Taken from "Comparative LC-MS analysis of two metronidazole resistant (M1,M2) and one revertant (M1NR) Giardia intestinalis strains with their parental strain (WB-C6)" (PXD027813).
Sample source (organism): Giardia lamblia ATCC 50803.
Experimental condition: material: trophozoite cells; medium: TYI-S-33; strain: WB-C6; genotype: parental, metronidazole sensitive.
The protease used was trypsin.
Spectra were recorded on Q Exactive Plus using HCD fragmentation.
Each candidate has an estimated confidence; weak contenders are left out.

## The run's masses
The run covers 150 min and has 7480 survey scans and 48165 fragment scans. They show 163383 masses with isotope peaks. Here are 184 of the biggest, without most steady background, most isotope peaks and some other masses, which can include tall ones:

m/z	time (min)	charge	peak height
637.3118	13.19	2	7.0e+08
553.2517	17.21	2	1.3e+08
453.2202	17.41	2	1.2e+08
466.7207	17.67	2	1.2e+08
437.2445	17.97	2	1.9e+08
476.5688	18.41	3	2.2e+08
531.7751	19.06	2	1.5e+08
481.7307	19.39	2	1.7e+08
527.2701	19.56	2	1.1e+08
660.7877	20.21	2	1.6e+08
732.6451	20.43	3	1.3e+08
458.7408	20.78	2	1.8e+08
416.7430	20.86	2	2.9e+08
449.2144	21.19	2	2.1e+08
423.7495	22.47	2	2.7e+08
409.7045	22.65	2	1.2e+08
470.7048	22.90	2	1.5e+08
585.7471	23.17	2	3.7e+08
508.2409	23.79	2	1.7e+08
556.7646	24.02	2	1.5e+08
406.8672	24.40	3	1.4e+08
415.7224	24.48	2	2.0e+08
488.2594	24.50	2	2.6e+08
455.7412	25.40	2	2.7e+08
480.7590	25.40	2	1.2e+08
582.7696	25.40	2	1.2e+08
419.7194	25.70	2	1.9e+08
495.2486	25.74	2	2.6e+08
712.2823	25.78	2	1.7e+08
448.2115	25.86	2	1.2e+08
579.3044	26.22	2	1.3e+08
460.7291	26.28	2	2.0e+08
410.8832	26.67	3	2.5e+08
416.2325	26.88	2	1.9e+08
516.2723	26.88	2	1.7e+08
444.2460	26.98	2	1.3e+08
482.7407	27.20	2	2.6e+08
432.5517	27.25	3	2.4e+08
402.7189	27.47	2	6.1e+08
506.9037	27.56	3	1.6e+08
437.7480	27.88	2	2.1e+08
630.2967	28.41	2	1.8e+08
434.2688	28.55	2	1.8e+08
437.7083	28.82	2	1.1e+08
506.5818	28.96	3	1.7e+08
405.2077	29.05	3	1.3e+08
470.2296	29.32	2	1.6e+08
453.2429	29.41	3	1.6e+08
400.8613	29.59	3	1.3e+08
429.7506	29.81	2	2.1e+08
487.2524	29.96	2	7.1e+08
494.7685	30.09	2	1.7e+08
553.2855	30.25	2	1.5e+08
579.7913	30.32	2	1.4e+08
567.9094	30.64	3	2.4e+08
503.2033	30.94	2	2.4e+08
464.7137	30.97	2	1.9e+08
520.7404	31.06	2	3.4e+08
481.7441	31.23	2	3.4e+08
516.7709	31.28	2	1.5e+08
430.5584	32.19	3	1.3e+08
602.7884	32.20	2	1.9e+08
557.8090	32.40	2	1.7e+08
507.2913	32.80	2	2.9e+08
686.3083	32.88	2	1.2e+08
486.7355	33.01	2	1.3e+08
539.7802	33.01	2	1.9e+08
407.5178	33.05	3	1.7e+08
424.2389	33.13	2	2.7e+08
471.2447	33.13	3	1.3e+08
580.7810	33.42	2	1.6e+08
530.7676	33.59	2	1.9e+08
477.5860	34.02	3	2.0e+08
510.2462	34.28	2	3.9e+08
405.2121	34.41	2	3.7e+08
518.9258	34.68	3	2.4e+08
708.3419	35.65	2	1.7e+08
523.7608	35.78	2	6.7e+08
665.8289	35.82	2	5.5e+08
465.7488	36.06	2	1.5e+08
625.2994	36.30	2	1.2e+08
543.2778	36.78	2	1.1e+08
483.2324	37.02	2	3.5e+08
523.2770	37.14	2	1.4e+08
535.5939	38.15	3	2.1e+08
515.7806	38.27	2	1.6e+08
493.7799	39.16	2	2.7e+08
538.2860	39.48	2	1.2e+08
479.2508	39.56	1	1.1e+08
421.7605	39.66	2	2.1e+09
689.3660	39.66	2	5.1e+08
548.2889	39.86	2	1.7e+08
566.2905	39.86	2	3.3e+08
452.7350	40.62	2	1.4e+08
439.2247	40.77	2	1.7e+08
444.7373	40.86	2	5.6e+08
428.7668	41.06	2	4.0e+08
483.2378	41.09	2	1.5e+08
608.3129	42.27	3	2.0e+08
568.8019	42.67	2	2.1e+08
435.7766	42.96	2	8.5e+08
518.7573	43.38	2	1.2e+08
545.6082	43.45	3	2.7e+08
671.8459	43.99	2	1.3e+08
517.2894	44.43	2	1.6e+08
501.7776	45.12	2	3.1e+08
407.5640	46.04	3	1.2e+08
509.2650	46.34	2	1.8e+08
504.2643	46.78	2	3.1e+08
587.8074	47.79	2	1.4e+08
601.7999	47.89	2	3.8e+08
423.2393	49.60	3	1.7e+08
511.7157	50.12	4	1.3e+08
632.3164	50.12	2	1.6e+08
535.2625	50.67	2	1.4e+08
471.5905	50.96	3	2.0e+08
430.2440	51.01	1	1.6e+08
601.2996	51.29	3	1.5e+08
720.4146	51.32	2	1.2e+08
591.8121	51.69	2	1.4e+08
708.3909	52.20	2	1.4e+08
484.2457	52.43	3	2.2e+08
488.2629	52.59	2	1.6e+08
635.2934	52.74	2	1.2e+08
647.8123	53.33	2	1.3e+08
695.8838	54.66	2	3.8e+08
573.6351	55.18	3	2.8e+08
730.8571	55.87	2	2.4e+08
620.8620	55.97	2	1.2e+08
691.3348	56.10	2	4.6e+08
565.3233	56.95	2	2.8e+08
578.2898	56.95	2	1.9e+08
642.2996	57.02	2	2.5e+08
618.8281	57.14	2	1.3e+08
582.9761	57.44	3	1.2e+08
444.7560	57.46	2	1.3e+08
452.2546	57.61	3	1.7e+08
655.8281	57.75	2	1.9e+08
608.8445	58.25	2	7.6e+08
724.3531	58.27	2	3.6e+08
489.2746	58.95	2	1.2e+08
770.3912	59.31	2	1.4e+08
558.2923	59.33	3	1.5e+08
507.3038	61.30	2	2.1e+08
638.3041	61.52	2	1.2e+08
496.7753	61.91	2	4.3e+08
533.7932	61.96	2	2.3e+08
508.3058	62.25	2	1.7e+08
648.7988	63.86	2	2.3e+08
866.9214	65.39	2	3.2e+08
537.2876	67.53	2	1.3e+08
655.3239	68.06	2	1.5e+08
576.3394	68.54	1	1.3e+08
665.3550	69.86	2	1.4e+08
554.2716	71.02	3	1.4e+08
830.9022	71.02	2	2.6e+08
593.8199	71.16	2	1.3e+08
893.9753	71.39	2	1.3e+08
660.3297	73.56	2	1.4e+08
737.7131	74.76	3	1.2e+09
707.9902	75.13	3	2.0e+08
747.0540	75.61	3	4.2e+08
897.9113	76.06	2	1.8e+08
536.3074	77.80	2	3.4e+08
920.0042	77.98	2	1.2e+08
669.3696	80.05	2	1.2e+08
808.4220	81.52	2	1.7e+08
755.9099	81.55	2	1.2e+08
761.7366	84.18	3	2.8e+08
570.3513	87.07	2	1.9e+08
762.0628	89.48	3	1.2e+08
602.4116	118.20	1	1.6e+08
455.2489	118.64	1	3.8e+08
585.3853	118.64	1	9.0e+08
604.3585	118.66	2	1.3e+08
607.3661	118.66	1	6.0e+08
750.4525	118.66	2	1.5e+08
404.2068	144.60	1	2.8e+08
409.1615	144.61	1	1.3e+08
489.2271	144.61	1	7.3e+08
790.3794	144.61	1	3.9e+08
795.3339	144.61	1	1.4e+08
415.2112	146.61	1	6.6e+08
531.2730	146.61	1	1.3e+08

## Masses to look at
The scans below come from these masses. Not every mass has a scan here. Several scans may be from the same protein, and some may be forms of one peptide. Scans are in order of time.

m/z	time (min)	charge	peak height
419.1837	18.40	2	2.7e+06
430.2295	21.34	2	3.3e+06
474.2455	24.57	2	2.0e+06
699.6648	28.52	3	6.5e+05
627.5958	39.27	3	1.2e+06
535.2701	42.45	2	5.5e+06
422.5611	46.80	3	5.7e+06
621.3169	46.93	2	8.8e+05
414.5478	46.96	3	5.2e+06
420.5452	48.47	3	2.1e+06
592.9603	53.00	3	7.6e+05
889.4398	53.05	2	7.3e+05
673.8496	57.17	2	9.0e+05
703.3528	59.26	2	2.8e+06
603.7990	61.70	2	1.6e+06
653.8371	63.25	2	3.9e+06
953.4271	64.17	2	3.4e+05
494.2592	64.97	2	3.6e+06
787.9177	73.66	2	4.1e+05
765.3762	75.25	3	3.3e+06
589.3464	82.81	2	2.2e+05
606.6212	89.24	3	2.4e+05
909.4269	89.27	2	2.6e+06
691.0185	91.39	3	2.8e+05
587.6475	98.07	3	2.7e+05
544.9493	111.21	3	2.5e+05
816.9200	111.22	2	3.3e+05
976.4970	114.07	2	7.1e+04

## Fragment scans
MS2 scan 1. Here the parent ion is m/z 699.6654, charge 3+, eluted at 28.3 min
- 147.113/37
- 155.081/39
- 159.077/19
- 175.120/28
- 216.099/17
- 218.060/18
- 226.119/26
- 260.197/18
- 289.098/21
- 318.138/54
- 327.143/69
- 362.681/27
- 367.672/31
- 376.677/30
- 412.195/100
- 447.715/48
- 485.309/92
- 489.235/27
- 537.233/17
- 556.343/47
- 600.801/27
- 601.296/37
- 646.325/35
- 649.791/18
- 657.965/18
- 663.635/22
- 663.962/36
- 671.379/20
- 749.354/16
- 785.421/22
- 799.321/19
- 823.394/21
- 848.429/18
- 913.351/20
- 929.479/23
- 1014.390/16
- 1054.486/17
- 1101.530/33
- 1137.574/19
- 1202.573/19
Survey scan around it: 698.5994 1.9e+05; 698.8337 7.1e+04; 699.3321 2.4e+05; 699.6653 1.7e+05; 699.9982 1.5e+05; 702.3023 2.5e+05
Matched peaks:
- y1, 147.113
- y2, 260.197
- y4, 485.309
- y5, 556.343
- y6, 671.379
- y7, 785.421
- y9, 929.479
- y11, 1101.530
- y12, 1202.573
- b5++, 327.143
- b6++, 376.677
- b7, 823.394
- b7++, 412.195
- b8++, 447.715
- b5-H2O++, 318.138
- b6-H2O++, 367.672
- b9-H2O++, 489.235
- int TG, 159.077
- int PQ, 226.119
Candidate: HYNHTVAATGDGSNDAPQLK at M+1
Chance of being right: 99%
Source protein: Plasma membrane calcium-transporting ATPase 2 (GL50803_0032658, A8B9U2)

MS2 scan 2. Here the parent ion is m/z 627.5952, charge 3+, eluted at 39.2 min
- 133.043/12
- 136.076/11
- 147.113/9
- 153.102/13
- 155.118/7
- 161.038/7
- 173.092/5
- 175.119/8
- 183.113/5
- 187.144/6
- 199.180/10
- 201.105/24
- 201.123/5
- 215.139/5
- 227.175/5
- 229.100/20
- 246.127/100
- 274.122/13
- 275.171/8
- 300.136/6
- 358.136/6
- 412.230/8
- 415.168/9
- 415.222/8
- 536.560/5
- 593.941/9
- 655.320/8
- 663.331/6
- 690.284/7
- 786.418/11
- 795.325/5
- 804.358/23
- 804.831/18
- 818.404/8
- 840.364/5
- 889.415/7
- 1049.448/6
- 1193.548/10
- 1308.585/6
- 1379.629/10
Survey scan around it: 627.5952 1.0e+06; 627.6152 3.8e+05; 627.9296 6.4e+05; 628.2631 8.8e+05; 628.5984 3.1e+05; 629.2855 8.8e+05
Matched peaks:
- y1, 147.113
- y3, 275.171
- y4, 412.230
- y6, 655.320
- y8, 889.415
- y9, 1049.448
- y13++, 690.284
- y15+++, 536.560
- b2, 274.122
- y2-NH3, 201.123
- y15-H2O++, 795.325
- a1, 133.043
- a2, 246.127
- int PM-CO, 201.105
- int PM, 229.100
- int PMA, 300.136
- int PMAD, 415.168
- immonium Y, 136.076
Candidate: C[Carbamidomethyl]IPMADGSC[Carbamidomethyl]AYNEHGAK
Chance of being right: 99%
Source protein: Plasma membrane calcium-transporting ATPase 2 (GL50803_0032658, A8B9U2)

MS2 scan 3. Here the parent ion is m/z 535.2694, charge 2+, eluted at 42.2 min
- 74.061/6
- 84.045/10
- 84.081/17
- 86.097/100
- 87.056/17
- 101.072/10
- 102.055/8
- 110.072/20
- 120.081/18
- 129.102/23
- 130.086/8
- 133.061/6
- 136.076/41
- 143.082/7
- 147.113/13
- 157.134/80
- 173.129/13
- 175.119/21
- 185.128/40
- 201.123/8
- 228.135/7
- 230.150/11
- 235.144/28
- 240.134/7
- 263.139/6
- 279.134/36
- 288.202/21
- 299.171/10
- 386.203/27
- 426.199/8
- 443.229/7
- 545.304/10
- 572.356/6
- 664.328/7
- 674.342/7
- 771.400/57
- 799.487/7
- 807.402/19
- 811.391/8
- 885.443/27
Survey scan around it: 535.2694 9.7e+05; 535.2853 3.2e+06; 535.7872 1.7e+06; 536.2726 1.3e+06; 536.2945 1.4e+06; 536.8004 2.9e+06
Matched peaks:
- y1, 175.119
- y7, 807.402
- b2, 263.139
- a2, 235.144
- immonium T, 74.061
- immonium E-H2O, 84.045
- immonium E, 102.055
- immonium F, 120.081
- immonium Y, 136.076
Candidate: YVTTGPEFR
Chance of being right: 90%
Source protein: Plasma membrane calcium-transporting ATPase 2 (GL50803_0032658, A8B9U2)

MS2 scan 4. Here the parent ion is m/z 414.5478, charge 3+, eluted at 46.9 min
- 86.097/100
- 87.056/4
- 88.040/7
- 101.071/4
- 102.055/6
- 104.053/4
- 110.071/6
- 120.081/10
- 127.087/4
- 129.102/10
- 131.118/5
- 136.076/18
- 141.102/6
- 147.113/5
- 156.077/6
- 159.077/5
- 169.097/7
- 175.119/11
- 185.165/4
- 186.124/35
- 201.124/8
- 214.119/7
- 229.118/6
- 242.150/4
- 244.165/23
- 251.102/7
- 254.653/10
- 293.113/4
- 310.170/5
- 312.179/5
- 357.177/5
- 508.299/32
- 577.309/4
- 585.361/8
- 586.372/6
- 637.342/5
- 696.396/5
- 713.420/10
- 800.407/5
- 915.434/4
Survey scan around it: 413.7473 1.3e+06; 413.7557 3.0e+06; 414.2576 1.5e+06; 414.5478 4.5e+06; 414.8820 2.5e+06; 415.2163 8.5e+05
Matched peaks:
- y1, 175.119
- y2, 312.179
- y4, 508.299
- y4++, 254.653
- y5, 637.342
- y6, 800.407
- y7, 915.434
- b2, 214.119
- y5-H2O++, 310.170
- a1, 87.056
- a2, 186.124
- int LD-CO, 201.124
- int LD, 229.118
- int YE, 293.113
- immonium L/I, 86.097
- immonium D, 88.040
- immonium E, 102.055
- immonium H, 110.071
- immonium Y, 136.076
Candidate: NVLDYEPVHR
Chance of being right: 99%
Source protein: Plasma membrane calcium-transporting ATPase 2 (GL50803_0032658, A8B9U2)

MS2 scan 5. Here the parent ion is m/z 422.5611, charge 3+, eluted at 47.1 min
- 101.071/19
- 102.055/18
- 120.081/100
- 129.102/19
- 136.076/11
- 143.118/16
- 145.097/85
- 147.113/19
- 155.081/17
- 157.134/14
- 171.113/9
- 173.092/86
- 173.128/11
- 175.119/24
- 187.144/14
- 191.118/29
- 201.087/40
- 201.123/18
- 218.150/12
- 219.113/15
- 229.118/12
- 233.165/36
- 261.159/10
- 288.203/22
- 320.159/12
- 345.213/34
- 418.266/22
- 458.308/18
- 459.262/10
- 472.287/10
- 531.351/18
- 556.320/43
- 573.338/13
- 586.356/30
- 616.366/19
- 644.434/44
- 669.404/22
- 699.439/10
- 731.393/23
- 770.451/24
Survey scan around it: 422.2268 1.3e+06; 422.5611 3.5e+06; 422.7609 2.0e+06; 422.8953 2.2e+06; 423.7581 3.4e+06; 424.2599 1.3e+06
Matched peaks:
- y1, 175.119
- y2, 288.203
- y4, 458.308
- y5, 573.338
- immonium E, 102.055
- immonium F, 120.081
Candidate: TRFEGTDGLLR at M+1
Chance of being right: 90%
Source protein: Plasma membrane calcium-transporting ATPase 2 (GL50803_0032658, A8B9U2)

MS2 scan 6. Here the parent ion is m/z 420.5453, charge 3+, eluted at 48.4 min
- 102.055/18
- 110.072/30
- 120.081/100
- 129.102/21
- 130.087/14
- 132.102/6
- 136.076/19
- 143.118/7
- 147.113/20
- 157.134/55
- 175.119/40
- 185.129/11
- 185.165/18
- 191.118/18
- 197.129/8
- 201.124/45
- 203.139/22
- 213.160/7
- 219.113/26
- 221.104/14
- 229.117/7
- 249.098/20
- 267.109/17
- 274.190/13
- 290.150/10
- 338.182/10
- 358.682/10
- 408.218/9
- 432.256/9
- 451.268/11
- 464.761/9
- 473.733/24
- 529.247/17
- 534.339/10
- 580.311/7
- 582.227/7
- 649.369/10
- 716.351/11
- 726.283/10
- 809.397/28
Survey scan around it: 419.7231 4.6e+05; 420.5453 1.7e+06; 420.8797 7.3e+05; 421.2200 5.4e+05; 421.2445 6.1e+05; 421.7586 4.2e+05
Matched peaks:
- y1, 175.119
- y2, 274.190
- y4, 534.339
- y5, 649.369
- y6, 809.397
- y7++, 473.733
- b2, 185.129
- b6, 726.283
- y8-H2O++, 529.247
- a2, 157.134
- int DL-CO, 201.124
- int DL, 229.117
- int EH-H2O, 249.098
- int EH, 267.109
- immonium E, 102.055
- immonium H, 110.072
- immonium F, 120.081
Candidate: ALEHC[Carbamidomethyl]DLFVR
Chance of being right: 99%
Source protein: ubiquitinyl hydrolase 1 (GL50803_008189, A8BLG8)

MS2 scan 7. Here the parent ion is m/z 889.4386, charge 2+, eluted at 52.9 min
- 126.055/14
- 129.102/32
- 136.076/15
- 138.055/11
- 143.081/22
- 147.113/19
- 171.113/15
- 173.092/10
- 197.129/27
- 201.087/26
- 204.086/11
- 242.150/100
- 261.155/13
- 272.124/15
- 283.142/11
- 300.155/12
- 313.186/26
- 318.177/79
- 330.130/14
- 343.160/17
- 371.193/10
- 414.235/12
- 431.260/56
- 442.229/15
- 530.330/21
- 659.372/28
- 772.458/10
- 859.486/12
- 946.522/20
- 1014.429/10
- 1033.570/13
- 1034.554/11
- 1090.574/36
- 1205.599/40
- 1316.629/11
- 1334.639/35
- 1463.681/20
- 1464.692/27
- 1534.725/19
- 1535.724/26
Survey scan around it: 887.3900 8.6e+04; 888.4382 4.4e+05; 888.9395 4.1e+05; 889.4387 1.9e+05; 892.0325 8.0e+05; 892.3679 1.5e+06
Matched peaks:
- y1, 147.113
- y2, 261.155
- y3, 318.177
- y4, 431.260
- y5, 530.330
- y6, 659.372
- y7, 772.458
- y8, 859.486
- y9, 946.522
- y11, 1090.574
- y12, 1205.599
- y13, 1334.639
- y14, 1463.681
- y15, 1534.725
- b2, 143.081
- b3, 242.150
- b4, 313.186
- b5, 442.229
- y1-H2O, 129.102
- y4-NH3, 414.235
- y13-H2O, 1316.629
- int AV, 171.113
- int AE-CO, 173.092
- int AE, 201.087
- int VAE, 300.155
- int AEE, 330.130
- int AVAE, 371.193
- y14 M+1, 1464.692
- y15 M+1, 1535.724
Candidate: AAVAEEDGSSSIEVIGNK at M+2
Chance of being right: 99%
Source protein: Plasma membrane calcium-transporting ATPase 2 (GL50803_0032658, A8B9U2)

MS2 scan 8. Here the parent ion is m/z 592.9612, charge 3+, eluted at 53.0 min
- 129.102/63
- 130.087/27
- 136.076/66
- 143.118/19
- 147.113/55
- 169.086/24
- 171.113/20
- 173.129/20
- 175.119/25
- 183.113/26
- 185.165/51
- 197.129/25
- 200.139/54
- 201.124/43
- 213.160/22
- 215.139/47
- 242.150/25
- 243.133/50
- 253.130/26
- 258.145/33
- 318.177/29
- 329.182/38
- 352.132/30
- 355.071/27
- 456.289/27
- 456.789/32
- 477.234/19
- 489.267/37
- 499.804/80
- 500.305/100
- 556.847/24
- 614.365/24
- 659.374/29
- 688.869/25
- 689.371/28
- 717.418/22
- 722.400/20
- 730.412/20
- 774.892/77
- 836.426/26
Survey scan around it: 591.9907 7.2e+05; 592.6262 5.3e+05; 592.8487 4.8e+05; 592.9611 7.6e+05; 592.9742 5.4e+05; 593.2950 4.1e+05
Matched peaks:
- y1, 147.113
- y3, 318.177
- y6, 659.374
- b3, 242.150
- y1-H2O, 129.102
- y1-NH3, 130.087
Candidate: AAVAEEDGSSSIEVIGNK at M+1
Chance of being right: 60%
Source protein: Plasma membrane calcium-transporting ATPase 2 (GL50803_0032658, A8B9U2), if the peptide is right

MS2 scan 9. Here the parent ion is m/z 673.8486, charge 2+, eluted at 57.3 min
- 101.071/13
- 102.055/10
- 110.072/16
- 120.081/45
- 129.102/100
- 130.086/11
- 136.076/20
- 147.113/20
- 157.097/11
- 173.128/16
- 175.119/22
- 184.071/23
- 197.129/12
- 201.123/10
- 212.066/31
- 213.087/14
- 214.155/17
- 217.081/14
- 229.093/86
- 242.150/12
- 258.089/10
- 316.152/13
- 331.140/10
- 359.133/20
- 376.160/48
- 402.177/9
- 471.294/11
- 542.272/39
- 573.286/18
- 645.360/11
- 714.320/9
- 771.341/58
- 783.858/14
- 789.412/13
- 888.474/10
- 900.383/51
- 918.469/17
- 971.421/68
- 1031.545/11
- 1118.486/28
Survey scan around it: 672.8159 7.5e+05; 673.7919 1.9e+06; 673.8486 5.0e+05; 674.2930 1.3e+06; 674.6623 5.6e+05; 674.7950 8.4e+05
Matched peaks:
- y1, 175.119
- y9, 918.469
- y10, 1031.545
- b2, 217.081
- b3, 316.152
- immonium Q, 101.071
Candidate: TDVIDSQLASAAR
Chance of being right: 65%
Source protein: Uncharacterized protein (GL50803_0016926, A8BKU9), if the peptide is right

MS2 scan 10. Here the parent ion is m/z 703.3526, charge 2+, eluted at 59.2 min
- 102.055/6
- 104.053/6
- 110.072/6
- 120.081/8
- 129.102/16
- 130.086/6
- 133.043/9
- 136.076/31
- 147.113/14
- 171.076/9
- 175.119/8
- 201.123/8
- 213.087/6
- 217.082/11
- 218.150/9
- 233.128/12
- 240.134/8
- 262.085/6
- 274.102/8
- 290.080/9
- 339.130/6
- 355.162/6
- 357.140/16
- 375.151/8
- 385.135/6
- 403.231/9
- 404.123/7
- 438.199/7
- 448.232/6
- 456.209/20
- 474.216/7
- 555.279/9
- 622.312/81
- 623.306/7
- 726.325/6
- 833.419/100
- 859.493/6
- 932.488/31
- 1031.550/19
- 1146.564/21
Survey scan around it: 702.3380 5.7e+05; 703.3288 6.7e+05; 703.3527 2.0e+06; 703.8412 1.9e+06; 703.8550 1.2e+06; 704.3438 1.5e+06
Matched peaks:
- y1, 175.119
- y7, 833.419
- y8, 932.488
- y9, 1031.550
- b2, 217.082
- b3, 274.102
- b4, 375.151
- b5, 474.216
- b4-H2O, 357.140
- b5-H2O, 456.209
- b6-H2O, 555.279
- int TV, 201.123
- immonium E, 102.055
- immonium M, 104.053
Candidate: TDGTVVPLTESMR
Chance of being right: 99%
Source protein: Plasma membrane calcium-transporting ATPase 2 (GL50803_0032658, A8B9U2)

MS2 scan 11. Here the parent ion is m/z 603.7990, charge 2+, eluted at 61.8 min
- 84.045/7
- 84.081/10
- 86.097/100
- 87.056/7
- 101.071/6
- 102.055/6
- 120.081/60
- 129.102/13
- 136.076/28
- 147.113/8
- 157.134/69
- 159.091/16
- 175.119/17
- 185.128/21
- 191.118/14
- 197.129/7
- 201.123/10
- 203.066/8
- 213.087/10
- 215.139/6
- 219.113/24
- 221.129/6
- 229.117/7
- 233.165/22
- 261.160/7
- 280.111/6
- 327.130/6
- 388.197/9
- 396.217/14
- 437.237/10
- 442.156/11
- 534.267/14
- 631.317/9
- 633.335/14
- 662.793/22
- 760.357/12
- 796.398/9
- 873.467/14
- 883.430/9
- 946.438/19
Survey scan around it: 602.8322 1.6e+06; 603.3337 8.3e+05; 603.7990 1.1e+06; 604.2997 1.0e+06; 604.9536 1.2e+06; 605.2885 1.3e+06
Matched peaks:
- y1, 175.119
- y5, 631.317
- y6, 760.357
- y7, 946.438
- b2, 261.160
- a2, 233.165
- immonium E-H2O, 84.045
- immonium L/I, 86.097
- immonium Q, 101.071
- immonium E, 102.055
- immonium F, 120.081
- immonium W, 159.091
Candidate: FLWEEQAQR
Chance of being right: 99%
Source protein: ubiquitinyl hydrolase 1 (GL50803_008189, A8BLG8)

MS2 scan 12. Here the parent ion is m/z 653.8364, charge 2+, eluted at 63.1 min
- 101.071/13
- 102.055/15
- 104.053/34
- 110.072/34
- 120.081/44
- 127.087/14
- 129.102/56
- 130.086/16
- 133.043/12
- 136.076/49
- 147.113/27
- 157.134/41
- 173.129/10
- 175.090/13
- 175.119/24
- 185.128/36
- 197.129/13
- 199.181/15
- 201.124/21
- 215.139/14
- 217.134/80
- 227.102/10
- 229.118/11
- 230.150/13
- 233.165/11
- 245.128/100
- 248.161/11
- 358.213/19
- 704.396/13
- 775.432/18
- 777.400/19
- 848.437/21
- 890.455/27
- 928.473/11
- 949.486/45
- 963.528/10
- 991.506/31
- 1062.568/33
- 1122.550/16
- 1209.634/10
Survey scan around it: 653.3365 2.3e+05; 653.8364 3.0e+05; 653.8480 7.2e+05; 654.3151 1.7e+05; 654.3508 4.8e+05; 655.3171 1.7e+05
Matched peaks:
- y1, 175.119
- y6, 704.396
- y7, 775.432
- y8, 890.455
- y9, 991.506
- y10, 1122.550
- b2, 185.128
- y3-NH3, 358.213
- a2, 157.134
- immonium E, 102.055
- immonium M, 104.053
Candidate: ALMTDATVESLR
Chance of being right: 99%
Source protein: Plasma membrane calcium-transporting ATPase 2 (GL50803_0032658, A8B9U2)

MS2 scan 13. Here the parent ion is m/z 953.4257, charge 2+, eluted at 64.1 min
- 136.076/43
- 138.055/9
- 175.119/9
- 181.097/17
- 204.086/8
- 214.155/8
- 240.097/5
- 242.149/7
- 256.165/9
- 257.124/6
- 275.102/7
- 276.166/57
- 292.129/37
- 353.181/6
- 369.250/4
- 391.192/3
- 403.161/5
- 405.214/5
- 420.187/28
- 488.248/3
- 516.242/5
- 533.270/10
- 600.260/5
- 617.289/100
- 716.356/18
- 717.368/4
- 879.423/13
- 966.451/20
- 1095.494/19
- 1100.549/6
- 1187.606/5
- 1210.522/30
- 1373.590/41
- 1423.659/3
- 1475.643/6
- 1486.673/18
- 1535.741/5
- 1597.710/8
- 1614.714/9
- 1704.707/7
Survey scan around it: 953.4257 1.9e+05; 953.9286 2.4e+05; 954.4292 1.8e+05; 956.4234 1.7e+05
Matched peaks:
- y1, 175.119
- y2, 276.166
- y3, 391.192
- y5, 617.289
- y6, 716.356
- y7, 879.423
- y8, 966.451
- y9, 1095.494
- y10, 1210.522
- y11, 1373.590
- y12, 1486.673
- y13, 1614.714
- b2, 292.129
- b3, 420.187
- b4, 533.270
- y5-NH3, 600.260
- y13-NH3, 1597.710
- b2-NH3, 275.102
- b3-NH3, 403.161
- b4-NH3, 516.242
- int QL-CO, 214.155
- int QL, 242.149
- int QQ, 257.124
- int QLY, 405.214
- immonium Y, 136.076
Candidate: YQQLYDESYVPEDTR
Chance of being right: 99%
Source protein: Uncharacterized protein (GL50803_0016926, A8BKU9)

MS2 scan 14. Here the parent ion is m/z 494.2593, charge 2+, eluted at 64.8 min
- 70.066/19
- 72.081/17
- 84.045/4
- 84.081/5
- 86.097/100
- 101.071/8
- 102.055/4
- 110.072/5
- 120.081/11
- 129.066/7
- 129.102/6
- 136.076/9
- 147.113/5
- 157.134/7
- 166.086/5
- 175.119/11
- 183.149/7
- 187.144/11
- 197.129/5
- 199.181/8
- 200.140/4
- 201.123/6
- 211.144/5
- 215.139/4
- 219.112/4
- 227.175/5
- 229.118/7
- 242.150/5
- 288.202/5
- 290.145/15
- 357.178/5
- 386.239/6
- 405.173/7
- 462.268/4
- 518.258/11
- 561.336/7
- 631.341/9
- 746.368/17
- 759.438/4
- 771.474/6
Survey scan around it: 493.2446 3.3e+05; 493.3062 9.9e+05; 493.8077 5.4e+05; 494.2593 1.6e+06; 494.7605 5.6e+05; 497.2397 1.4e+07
Matched peaks:
- y1, 175.119
- y2, 290.145
- y3, 405.173
- y4, 518.258
- y5, 631.341
- y6, 746.368
- b2, 129.066
- b3, 242.150
- b4, 357.178
- a2, 101.071
- int LI-CO, 199.181
- int LD-CO, 201.123
- int LI, 227.175
- int LD, 229.118
- immonium L/I, 86.097
Candidate: GALDLIDDR
Chance of being right: 99%
Source protein: Plasma membrane calcium-transporting ATPase 2 (GL50803_0032658, A8B9U2)

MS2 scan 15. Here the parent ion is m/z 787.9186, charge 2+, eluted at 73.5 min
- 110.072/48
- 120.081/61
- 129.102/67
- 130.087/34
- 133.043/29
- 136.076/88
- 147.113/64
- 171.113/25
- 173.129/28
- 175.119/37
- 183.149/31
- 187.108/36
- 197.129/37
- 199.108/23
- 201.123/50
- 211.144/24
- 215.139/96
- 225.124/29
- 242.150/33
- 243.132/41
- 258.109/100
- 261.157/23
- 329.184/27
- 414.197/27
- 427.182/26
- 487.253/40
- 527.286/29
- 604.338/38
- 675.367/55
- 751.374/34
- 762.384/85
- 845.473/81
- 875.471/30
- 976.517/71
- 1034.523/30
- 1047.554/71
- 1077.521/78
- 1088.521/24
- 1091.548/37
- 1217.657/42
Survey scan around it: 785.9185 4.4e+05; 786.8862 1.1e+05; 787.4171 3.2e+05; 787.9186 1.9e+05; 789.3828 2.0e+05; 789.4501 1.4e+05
Matched peaks:
- y1, 147.113
- y6, 604.338
- y7, 675.367
- y9, 845.473
- y10, 976.517
- y11, 1047.554
- y13, 1217.657
- b3, 258.109
- b5, 414.197
- b6, 527.286
- y1-H2O, 129.102
- y1-NH3, 130.087
- y2-NH3, 201.123
- int GLA, 242.150
Candidate: AADVGLAMGIAGTEVAK at M+1
Chance of being right: 99%
Source protein: Plasma membrane calcium-transporting ATPase 2 (GL50803_0032658, A8B9U2)

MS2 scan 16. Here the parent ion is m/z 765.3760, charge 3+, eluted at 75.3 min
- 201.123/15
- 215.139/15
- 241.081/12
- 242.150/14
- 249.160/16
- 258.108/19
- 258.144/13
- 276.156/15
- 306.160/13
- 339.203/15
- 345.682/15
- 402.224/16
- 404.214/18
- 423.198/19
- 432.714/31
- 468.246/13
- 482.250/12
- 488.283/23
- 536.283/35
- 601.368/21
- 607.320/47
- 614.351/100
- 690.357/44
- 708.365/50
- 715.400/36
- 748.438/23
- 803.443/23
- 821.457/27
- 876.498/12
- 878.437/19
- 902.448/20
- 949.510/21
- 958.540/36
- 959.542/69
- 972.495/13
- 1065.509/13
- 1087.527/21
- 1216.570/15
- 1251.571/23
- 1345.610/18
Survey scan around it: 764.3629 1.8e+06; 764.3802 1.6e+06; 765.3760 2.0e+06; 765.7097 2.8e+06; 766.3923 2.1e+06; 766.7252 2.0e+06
Matched peaks:
- y2, 276.156
- y3, 404.214
- y5, 614.351
- y6, 715.400
- y8, 972.495
- y9, 1087.527
- y10, 1216.570
- y11, 1345.610
- b4, 423.198
- b5, 536.283
- b6, 607.320
- b7, 708.365
- b8, 821.457
- b9, 949.510
- y2-H2O, 258.144
- b7-H2O, 690.357
- b7-H2O++, 345.682
- b8-H2O, 803.443
- b8-H2O++, 402.224
- b19-H2O++, 1065.509
- int TL, 215.139
- int LQ, 242.150
- int QE, 258.108
- int PLQ, 339.203
- int PLQE, 468.246
Candidate: HGDILATLQEEDEQTPLQEK
Chance of being right: 99%
Source protein: Plasma membrane calcium-transporting ATPase 2 (GL50803_0032658, A8B9U2)

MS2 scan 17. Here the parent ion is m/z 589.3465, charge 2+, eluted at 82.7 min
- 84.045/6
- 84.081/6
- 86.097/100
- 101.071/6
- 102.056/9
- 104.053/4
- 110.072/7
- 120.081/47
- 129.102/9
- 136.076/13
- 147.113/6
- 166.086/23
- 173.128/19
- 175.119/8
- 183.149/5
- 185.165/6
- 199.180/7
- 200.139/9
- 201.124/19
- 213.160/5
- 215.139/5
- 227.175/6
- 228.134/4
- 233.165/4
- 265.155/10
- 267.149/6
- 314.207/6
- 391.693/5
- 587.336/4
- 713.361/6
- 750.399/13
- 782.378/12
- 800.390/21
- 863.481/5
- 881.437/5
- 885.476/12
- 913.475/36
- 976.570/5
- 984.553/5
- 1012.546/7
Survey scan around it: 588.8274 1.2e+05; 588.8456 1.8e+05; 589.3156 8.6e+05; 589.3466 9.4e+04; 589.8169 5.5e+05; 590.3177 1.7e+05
Matched peaks:
- y1, 175.119
- y5, 587.336
- y6, 750.399
- y7, 863.481
- y8, 976.570
- b2, 201.124
- b3, 314.207
- b9-H2O, 984.553
- a2, 173.128
- int VL-CO, 185.165
- int LL-CO, 199.180
- int VL, 213.160
- int LL, 227.175
- immonium L/I, 86.097
- immonium M, 104.053
- immonium Y, 136.076
Candidate: TVLLYMLPAR at M+1
Chance of being right: 99%
Source protein: ubiquitinyl hydrolase 1 (GL50803_008189, A8BLG8)

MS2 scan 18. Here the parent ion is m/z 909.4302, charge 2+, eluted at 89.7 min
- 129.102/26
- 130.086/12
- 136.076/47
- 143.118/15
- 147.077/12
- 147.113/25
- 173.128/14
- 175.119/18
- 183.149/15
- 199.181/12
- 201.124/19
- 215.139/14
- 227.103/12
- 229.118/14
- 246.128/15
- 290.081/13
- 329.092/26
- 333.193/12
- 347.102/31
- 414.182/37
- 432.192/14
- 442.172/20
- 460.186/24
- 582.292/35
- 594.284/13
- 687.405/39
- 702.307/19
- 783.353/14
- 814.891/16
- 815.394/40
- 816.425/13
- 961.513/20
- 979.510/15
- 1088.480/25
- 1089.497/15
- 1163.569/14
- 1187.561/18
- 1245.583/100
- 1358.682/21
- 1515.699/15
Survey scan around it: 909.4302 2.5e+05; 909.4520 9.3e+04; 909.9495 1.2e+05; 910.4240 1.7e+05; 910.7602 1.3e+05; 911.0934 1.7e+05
Matched peaks:
- y1, 147.113
- y11, 1245.583
- b2, 290.081
- b3, 347.102
- b4, 460.186
- y1-H2O, 129.102
- y1-NH3, 130.086
- b3-H2O, 329.092
- b4-H2O, 442.172
- a4, 432.192
Candidate: EC[Carbamidomethyl]GILPDDISDDIIDK
Chance of being right: 85%
Source protein: Plasma membrane calcium-transporting ATPase 2 (GL50803_0032658, A8B9U2)

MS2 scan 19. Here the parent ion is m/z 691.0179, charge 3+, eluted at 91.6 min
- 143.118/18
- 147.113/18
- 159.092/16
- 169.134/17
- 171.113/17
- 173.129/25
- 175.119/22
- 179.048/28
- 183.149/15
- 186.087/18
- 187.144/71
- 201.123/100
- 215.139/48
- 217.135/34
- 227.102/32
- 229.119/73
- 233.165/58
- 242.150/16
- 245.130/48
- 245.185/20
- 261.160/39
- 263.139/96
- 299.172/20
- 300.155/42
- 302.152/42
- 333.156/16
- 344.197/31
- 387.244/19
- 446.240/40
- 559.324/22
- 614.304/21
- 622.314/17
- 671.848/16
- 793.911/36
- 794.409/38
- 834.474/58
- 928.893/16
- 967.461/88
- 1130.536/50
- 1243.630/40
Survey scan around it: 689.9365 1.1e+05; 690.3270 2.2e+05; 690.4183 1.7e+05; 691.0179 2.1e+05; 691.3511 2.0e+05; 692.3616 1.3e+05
Matched peaks:
- y1, 175.119
- y6, 614.304
- y11, 1130.536
- y12, 1243.630
- y12++, 622.314
- y13++, 671.848
- y15++, 793.911
- b2, 229.119
- b3, 300.155
- a2, 201.123
- int PFV, 344.197
- y15++ M+1, 794.409
Candidate: DLAANPFVIGSC[Carbamidomethyl]LVTHGSGR
Chance of being right: 90%
Source protein: Plasma membrane calcium-transporting ATPase 2 (GL50803_0032658, A8B9U2)

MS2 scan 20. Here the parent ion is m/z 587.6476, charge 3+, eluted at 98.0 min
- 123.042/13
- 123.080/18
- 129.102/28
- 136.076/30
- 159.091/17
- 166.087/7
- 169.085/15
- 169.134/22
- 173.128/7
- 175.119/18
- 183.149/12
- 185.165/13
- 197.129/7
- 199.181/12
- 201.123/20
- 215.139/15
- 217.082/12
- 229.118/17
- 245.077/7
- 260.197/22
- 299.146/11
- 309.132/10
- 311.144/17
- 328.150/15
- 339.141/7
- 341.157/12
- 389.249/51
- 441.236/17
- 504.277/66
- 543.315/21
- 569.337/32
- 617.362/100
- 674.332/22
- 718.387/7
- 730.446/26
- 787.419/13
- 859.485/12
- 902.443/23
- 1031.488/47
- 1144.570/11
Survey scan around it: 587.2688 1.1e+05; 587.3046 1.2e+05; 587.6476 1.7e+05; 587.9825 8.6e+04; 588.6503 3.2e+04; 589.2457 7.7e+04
Matched peaks:
- y1, 175.119
- y3, 389.249
- y4, 504.277
- y5, 617.362
- y6, 730.446
- y7, 859.485
- b6, 674.332
- b7, 787.419
- b8, 902.443
- b9, 1031.488
- b10, 1144.570
- int LS-CO, 173.128
- int TL-H2O, 197.129
- int LS, 201.123
- int TL, 215.139
- int DT, 217.082
- int LD, 229.118
- int DE, 245.077
Candidate: KLSDTELDEILDTLR
Chance of being right: 99%
Source protein: Plasma membrane calcium-transporting ATPase 2 (GL50803_0032658, A8B9U2)

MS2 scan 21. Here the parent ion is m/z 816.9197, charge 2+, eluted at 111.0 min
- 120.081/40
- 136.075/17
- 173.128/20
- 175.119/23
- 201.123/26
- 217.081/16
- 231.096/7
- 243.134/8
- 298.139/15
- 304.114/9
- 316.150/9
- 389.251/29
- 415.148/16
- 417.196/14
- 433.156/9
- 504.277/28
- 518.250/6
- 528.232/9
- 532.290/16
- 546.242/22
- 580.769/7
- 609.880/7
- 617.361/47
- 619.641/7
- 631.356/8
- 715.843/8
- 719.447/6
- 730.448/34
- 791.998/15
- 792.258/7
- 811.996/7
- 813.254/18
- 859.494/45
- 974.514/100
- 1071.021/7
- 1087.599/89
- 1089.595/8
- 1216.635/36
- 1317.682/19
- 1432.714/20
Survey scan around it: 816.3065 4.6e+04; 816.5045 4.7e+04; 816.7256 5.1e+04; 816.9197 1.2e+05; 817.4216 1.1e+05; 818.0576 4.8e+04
Against scan 20, this peptide measures about 128.10 Da lighter. Recurring here: scan 20's y1, y3, y4, y5, y6 and y7. Shifted by that mass: that scan's b6 to 546.242 (b5 here).
Matched peaks:
- y1, 175.119
- y3, 389.251
- y4, 504.277
- y5, 617.361
- y6, 730.448
- y7, 859.494
- y8, 974.514
- y9, 1087.599
- y10, 1216.635
- y11, 1317.682
- y12, 1432.714
- b2, 201.123
- b3, 316.150
- b4, 417.196
- b5, 546.242
- b3-H2O, 298.139
- b5-H2O, 528.232
- a2, 173.128
- int DT, 217.081
- int TE, 231.096
- int EL, 243.134
- int SDT, 304.114
- int SDTE, 433.156
Candidate: LSDTELDEILDTLR
Chance of being right: 99%
Source protein: Plasma membrane calcium-transporting ATPase 2 (GL50803_0032658, A8B9U2)

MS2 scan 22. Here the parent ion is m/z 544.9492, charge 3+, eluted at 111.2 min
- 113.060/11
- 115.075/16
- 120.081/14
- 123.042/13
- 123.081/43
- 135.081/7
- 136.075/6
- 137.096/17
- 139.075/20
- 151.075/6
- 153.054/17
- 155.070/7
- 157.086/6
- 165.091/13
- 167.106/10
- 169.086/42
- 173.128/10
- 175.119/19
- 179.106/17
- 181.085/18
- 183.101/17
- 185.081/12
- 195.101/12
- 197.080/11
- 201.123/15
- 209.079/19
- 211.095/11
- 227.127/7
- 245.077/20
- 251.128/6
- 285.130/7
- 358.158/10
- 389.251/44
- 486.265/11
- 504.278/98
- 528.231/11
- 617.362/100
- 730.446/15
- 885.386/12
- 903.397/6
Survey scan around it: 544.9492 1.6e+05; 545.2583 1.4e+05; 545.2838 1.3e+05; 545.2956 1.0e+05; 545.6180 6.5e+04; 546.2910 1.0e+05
The same neutral mass as scan 21, at another charge and at about the same time. Recurring here: scan 21's b2, y1, y3, y4, y5 and y6.
Matched peaks:
- y1, 175.119
- y3, 389.251
- y4, 504.278
- y5, 617.362
- y6, 730.446
- b2, 201.123
- b8, 903.397
- y4-H2O, 486.265
- b5-H2O, 528.231
- b8-H2O, 885.386
- a2, 173.128
- int DE, 245.077
- int ELD, 358.158
Candidate: LSDTELDEILDTLR
Chance of being right: 90%
Source protein: Plasma membrane calcium-transporting ATPase 2 (GL50803_0032658, A8B9U2)

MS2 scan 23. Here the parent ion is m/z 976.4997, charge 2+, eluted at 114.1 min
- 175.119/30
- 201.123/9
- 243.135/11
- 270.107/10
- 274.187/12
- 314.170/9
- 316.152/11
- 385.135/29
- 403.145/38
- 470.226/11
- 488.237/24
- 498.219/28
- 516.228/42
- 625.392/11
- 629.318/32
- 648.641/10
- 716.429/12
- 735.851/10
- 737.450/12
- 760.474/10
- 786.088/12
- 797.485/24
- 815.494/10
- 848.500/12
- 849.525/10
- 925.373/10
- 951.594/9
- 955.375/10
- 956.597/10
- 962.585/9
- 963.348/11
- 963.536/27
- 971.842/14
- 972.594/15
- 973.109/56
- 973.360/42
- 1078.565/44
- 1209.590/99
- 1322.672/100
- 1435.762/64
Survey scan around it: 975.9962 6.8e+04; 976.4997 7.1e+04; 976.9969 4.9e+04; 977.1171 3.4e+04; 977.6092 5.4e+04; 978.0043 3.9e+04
Matched peaks:
- y1, 175.119
- y2, 274.187
- y7, 848.500
- y8, 963.536
- y9, 1078.565
- y10, 1209.590
- y11, 1322.672
- y12, 1435.762
- b4, 403.145
- b5, 516.228
- b6, 629.318
- b3-H2O, 270.107
- b4-H2O, 385.135
- b5-H2O, 498.219
- a5, 488.237
- int LS, 201.123
- int SDI, 316.152
Candidate: EASDIIIMDDNFLSIVR at M+1
Chance of being right: 99%
Source protein: Plasma membrane calcium-transporting ATPase 2 (GL50803_0032658, A8B9U2)

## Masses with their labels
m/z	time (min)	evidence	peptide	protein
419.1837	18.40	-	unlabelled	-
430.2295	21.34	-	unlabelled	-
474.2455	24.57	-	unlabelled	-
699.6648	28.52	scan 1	HYNHTVAATGDGSNDAPQLK at M+1	Plasma membrane calcium-transporting ATPase 2 (A8B9U2)
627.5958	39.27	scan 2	C[Carbamidomethyl]IPMADGSC[Carbamidomethyl]AYNEHGAK	Plasma membrane calcium-transporting ATPase 2 (A8B9U2)
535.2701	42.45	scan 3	YVTTGPEFR	Plasma membrane calcium-transporting ATPase 2 (A8B9U2)
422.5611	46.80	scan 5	TRFEGTDGLLR at M+1	Plasma membrane calcium-transporting ATPase 2 (A8B9U2)
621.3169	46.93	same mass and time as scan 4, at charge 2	NVLDYEPVHR	Plasma membrane calcium-transporting ATPase 2 (A8B9U2)
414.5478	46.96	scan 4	NVLDYEPVHR	Plasma membrane calcium-transporting ATPase 2 (A8B9U2)
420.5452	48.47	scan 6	ALEHC[Carbamidomethyl]DLFVR	ubiquitinyl hydrolase 1 (A8BLG8)
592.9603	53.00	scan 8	AAVAEEDGSSSIEVIGNK at M+1 (uncertain)	Plasma membrane calcium-transporting ATPase 2 (A8B9U2), if the peptide is right
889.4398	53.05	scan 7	AAVAEEDGSSSIEVIGNK at M+2	Plasma membrane calcium-transporting ATPase 2 (A8B9U2)
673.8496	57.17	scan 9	TDVIDSQLASAAR (uncertain)	Uncharacterized protein (A8BKU9), if the peptide is right
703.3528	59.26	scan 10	TDGTVVPLTESMR	Plasma membrane calcium-transporting ATPase 2 (A8B9U2)
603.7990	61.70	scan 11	FLWEEQAQR	ubiquitinyl hydrolase 1 (A8BLG8)
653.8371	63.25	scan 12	ALMTDATVESLR	Plasma membrane calcium-transporting ATPase 2 (A8B9U2)
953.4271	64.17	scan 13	YQQLYDESYVPEDTR	Uncharacterized protein (A8BKU9)
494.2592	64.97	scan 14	GALDLIDDR	Plasma membrane calcium-transporting ATPase 2 (A8B9U2)
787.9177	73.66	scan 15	AADVGLAMGIAGTEVAK at M+1	Plasma membrane calcium-transporting ATPase 2 (A8B9U2)
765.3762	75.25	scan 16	HGDILATLQEEDEQTPLQEK	Plasma membrane calcium-transporting ATPase 2 (A8B9U2)
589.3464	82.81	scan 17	TVLLYMLPAR at M+1	ubiquitinyl hydrolase 1 (A8BLG8)
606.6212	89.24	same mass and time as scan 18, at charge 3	EC[Carbamidomethyl]GILPDDISDDIIDK	Plasma membrane calcium-transporting ATPase 2 (A8B9U2)
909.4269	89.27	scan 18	EC[Carbamidomethyl]GILPDDISDDIIDK	Plasma membrane calcium-transporting ATPase 2 (A8B9U2)
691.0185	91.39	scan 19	DLAANPFVIGSC[Carbamidomethyl]LVTHGSGR	Plasma membrane calcium-transporting ATPase 2 (A8B9U2)
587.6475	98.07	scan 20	KLSDTELDEILDTLR	Plasma membrane calcium-transporting ATPase 2 (A8B9U2)
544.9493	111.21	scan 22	LSDTELDEILDTLR	Plasma membrane calcium-transporting ATPase 2 (A8B9U2)
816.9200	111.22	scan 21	LSDTELDEILDTLR	Plasma membrane calcium-transporting ATPase 2 (A8B9U2)
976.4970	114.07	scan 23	EASDIIIMDDNFLSIVR at M+1	Plasma membrane calcium-transporting ATPase 2 (A8B9U2)

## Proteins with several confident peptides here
- Scans 1, 2, 3, 4, 5, 7, 10, 12, 14, 15, 16, 18, 19, 20, 21, 22 and 23: 16 peptides of Plasma membrane calcium-transporting ATPase 2 (GL50803_0032658, A8B9U2). These scans cover residues 15-37, 210-229, 241-260, 448-465, 531-539, 563-575, 681-720, 739-792, 862-871 and 916-932 of its 1095 residues. Scan 8 may belong here too.
- Scans 6, 11 and 17: 3 peptides of ubiquitinyl hydrolase 1 (GL50803_008189, A8BLG8). These scans cover residues 137-156 and 334-342 of its 459 residues.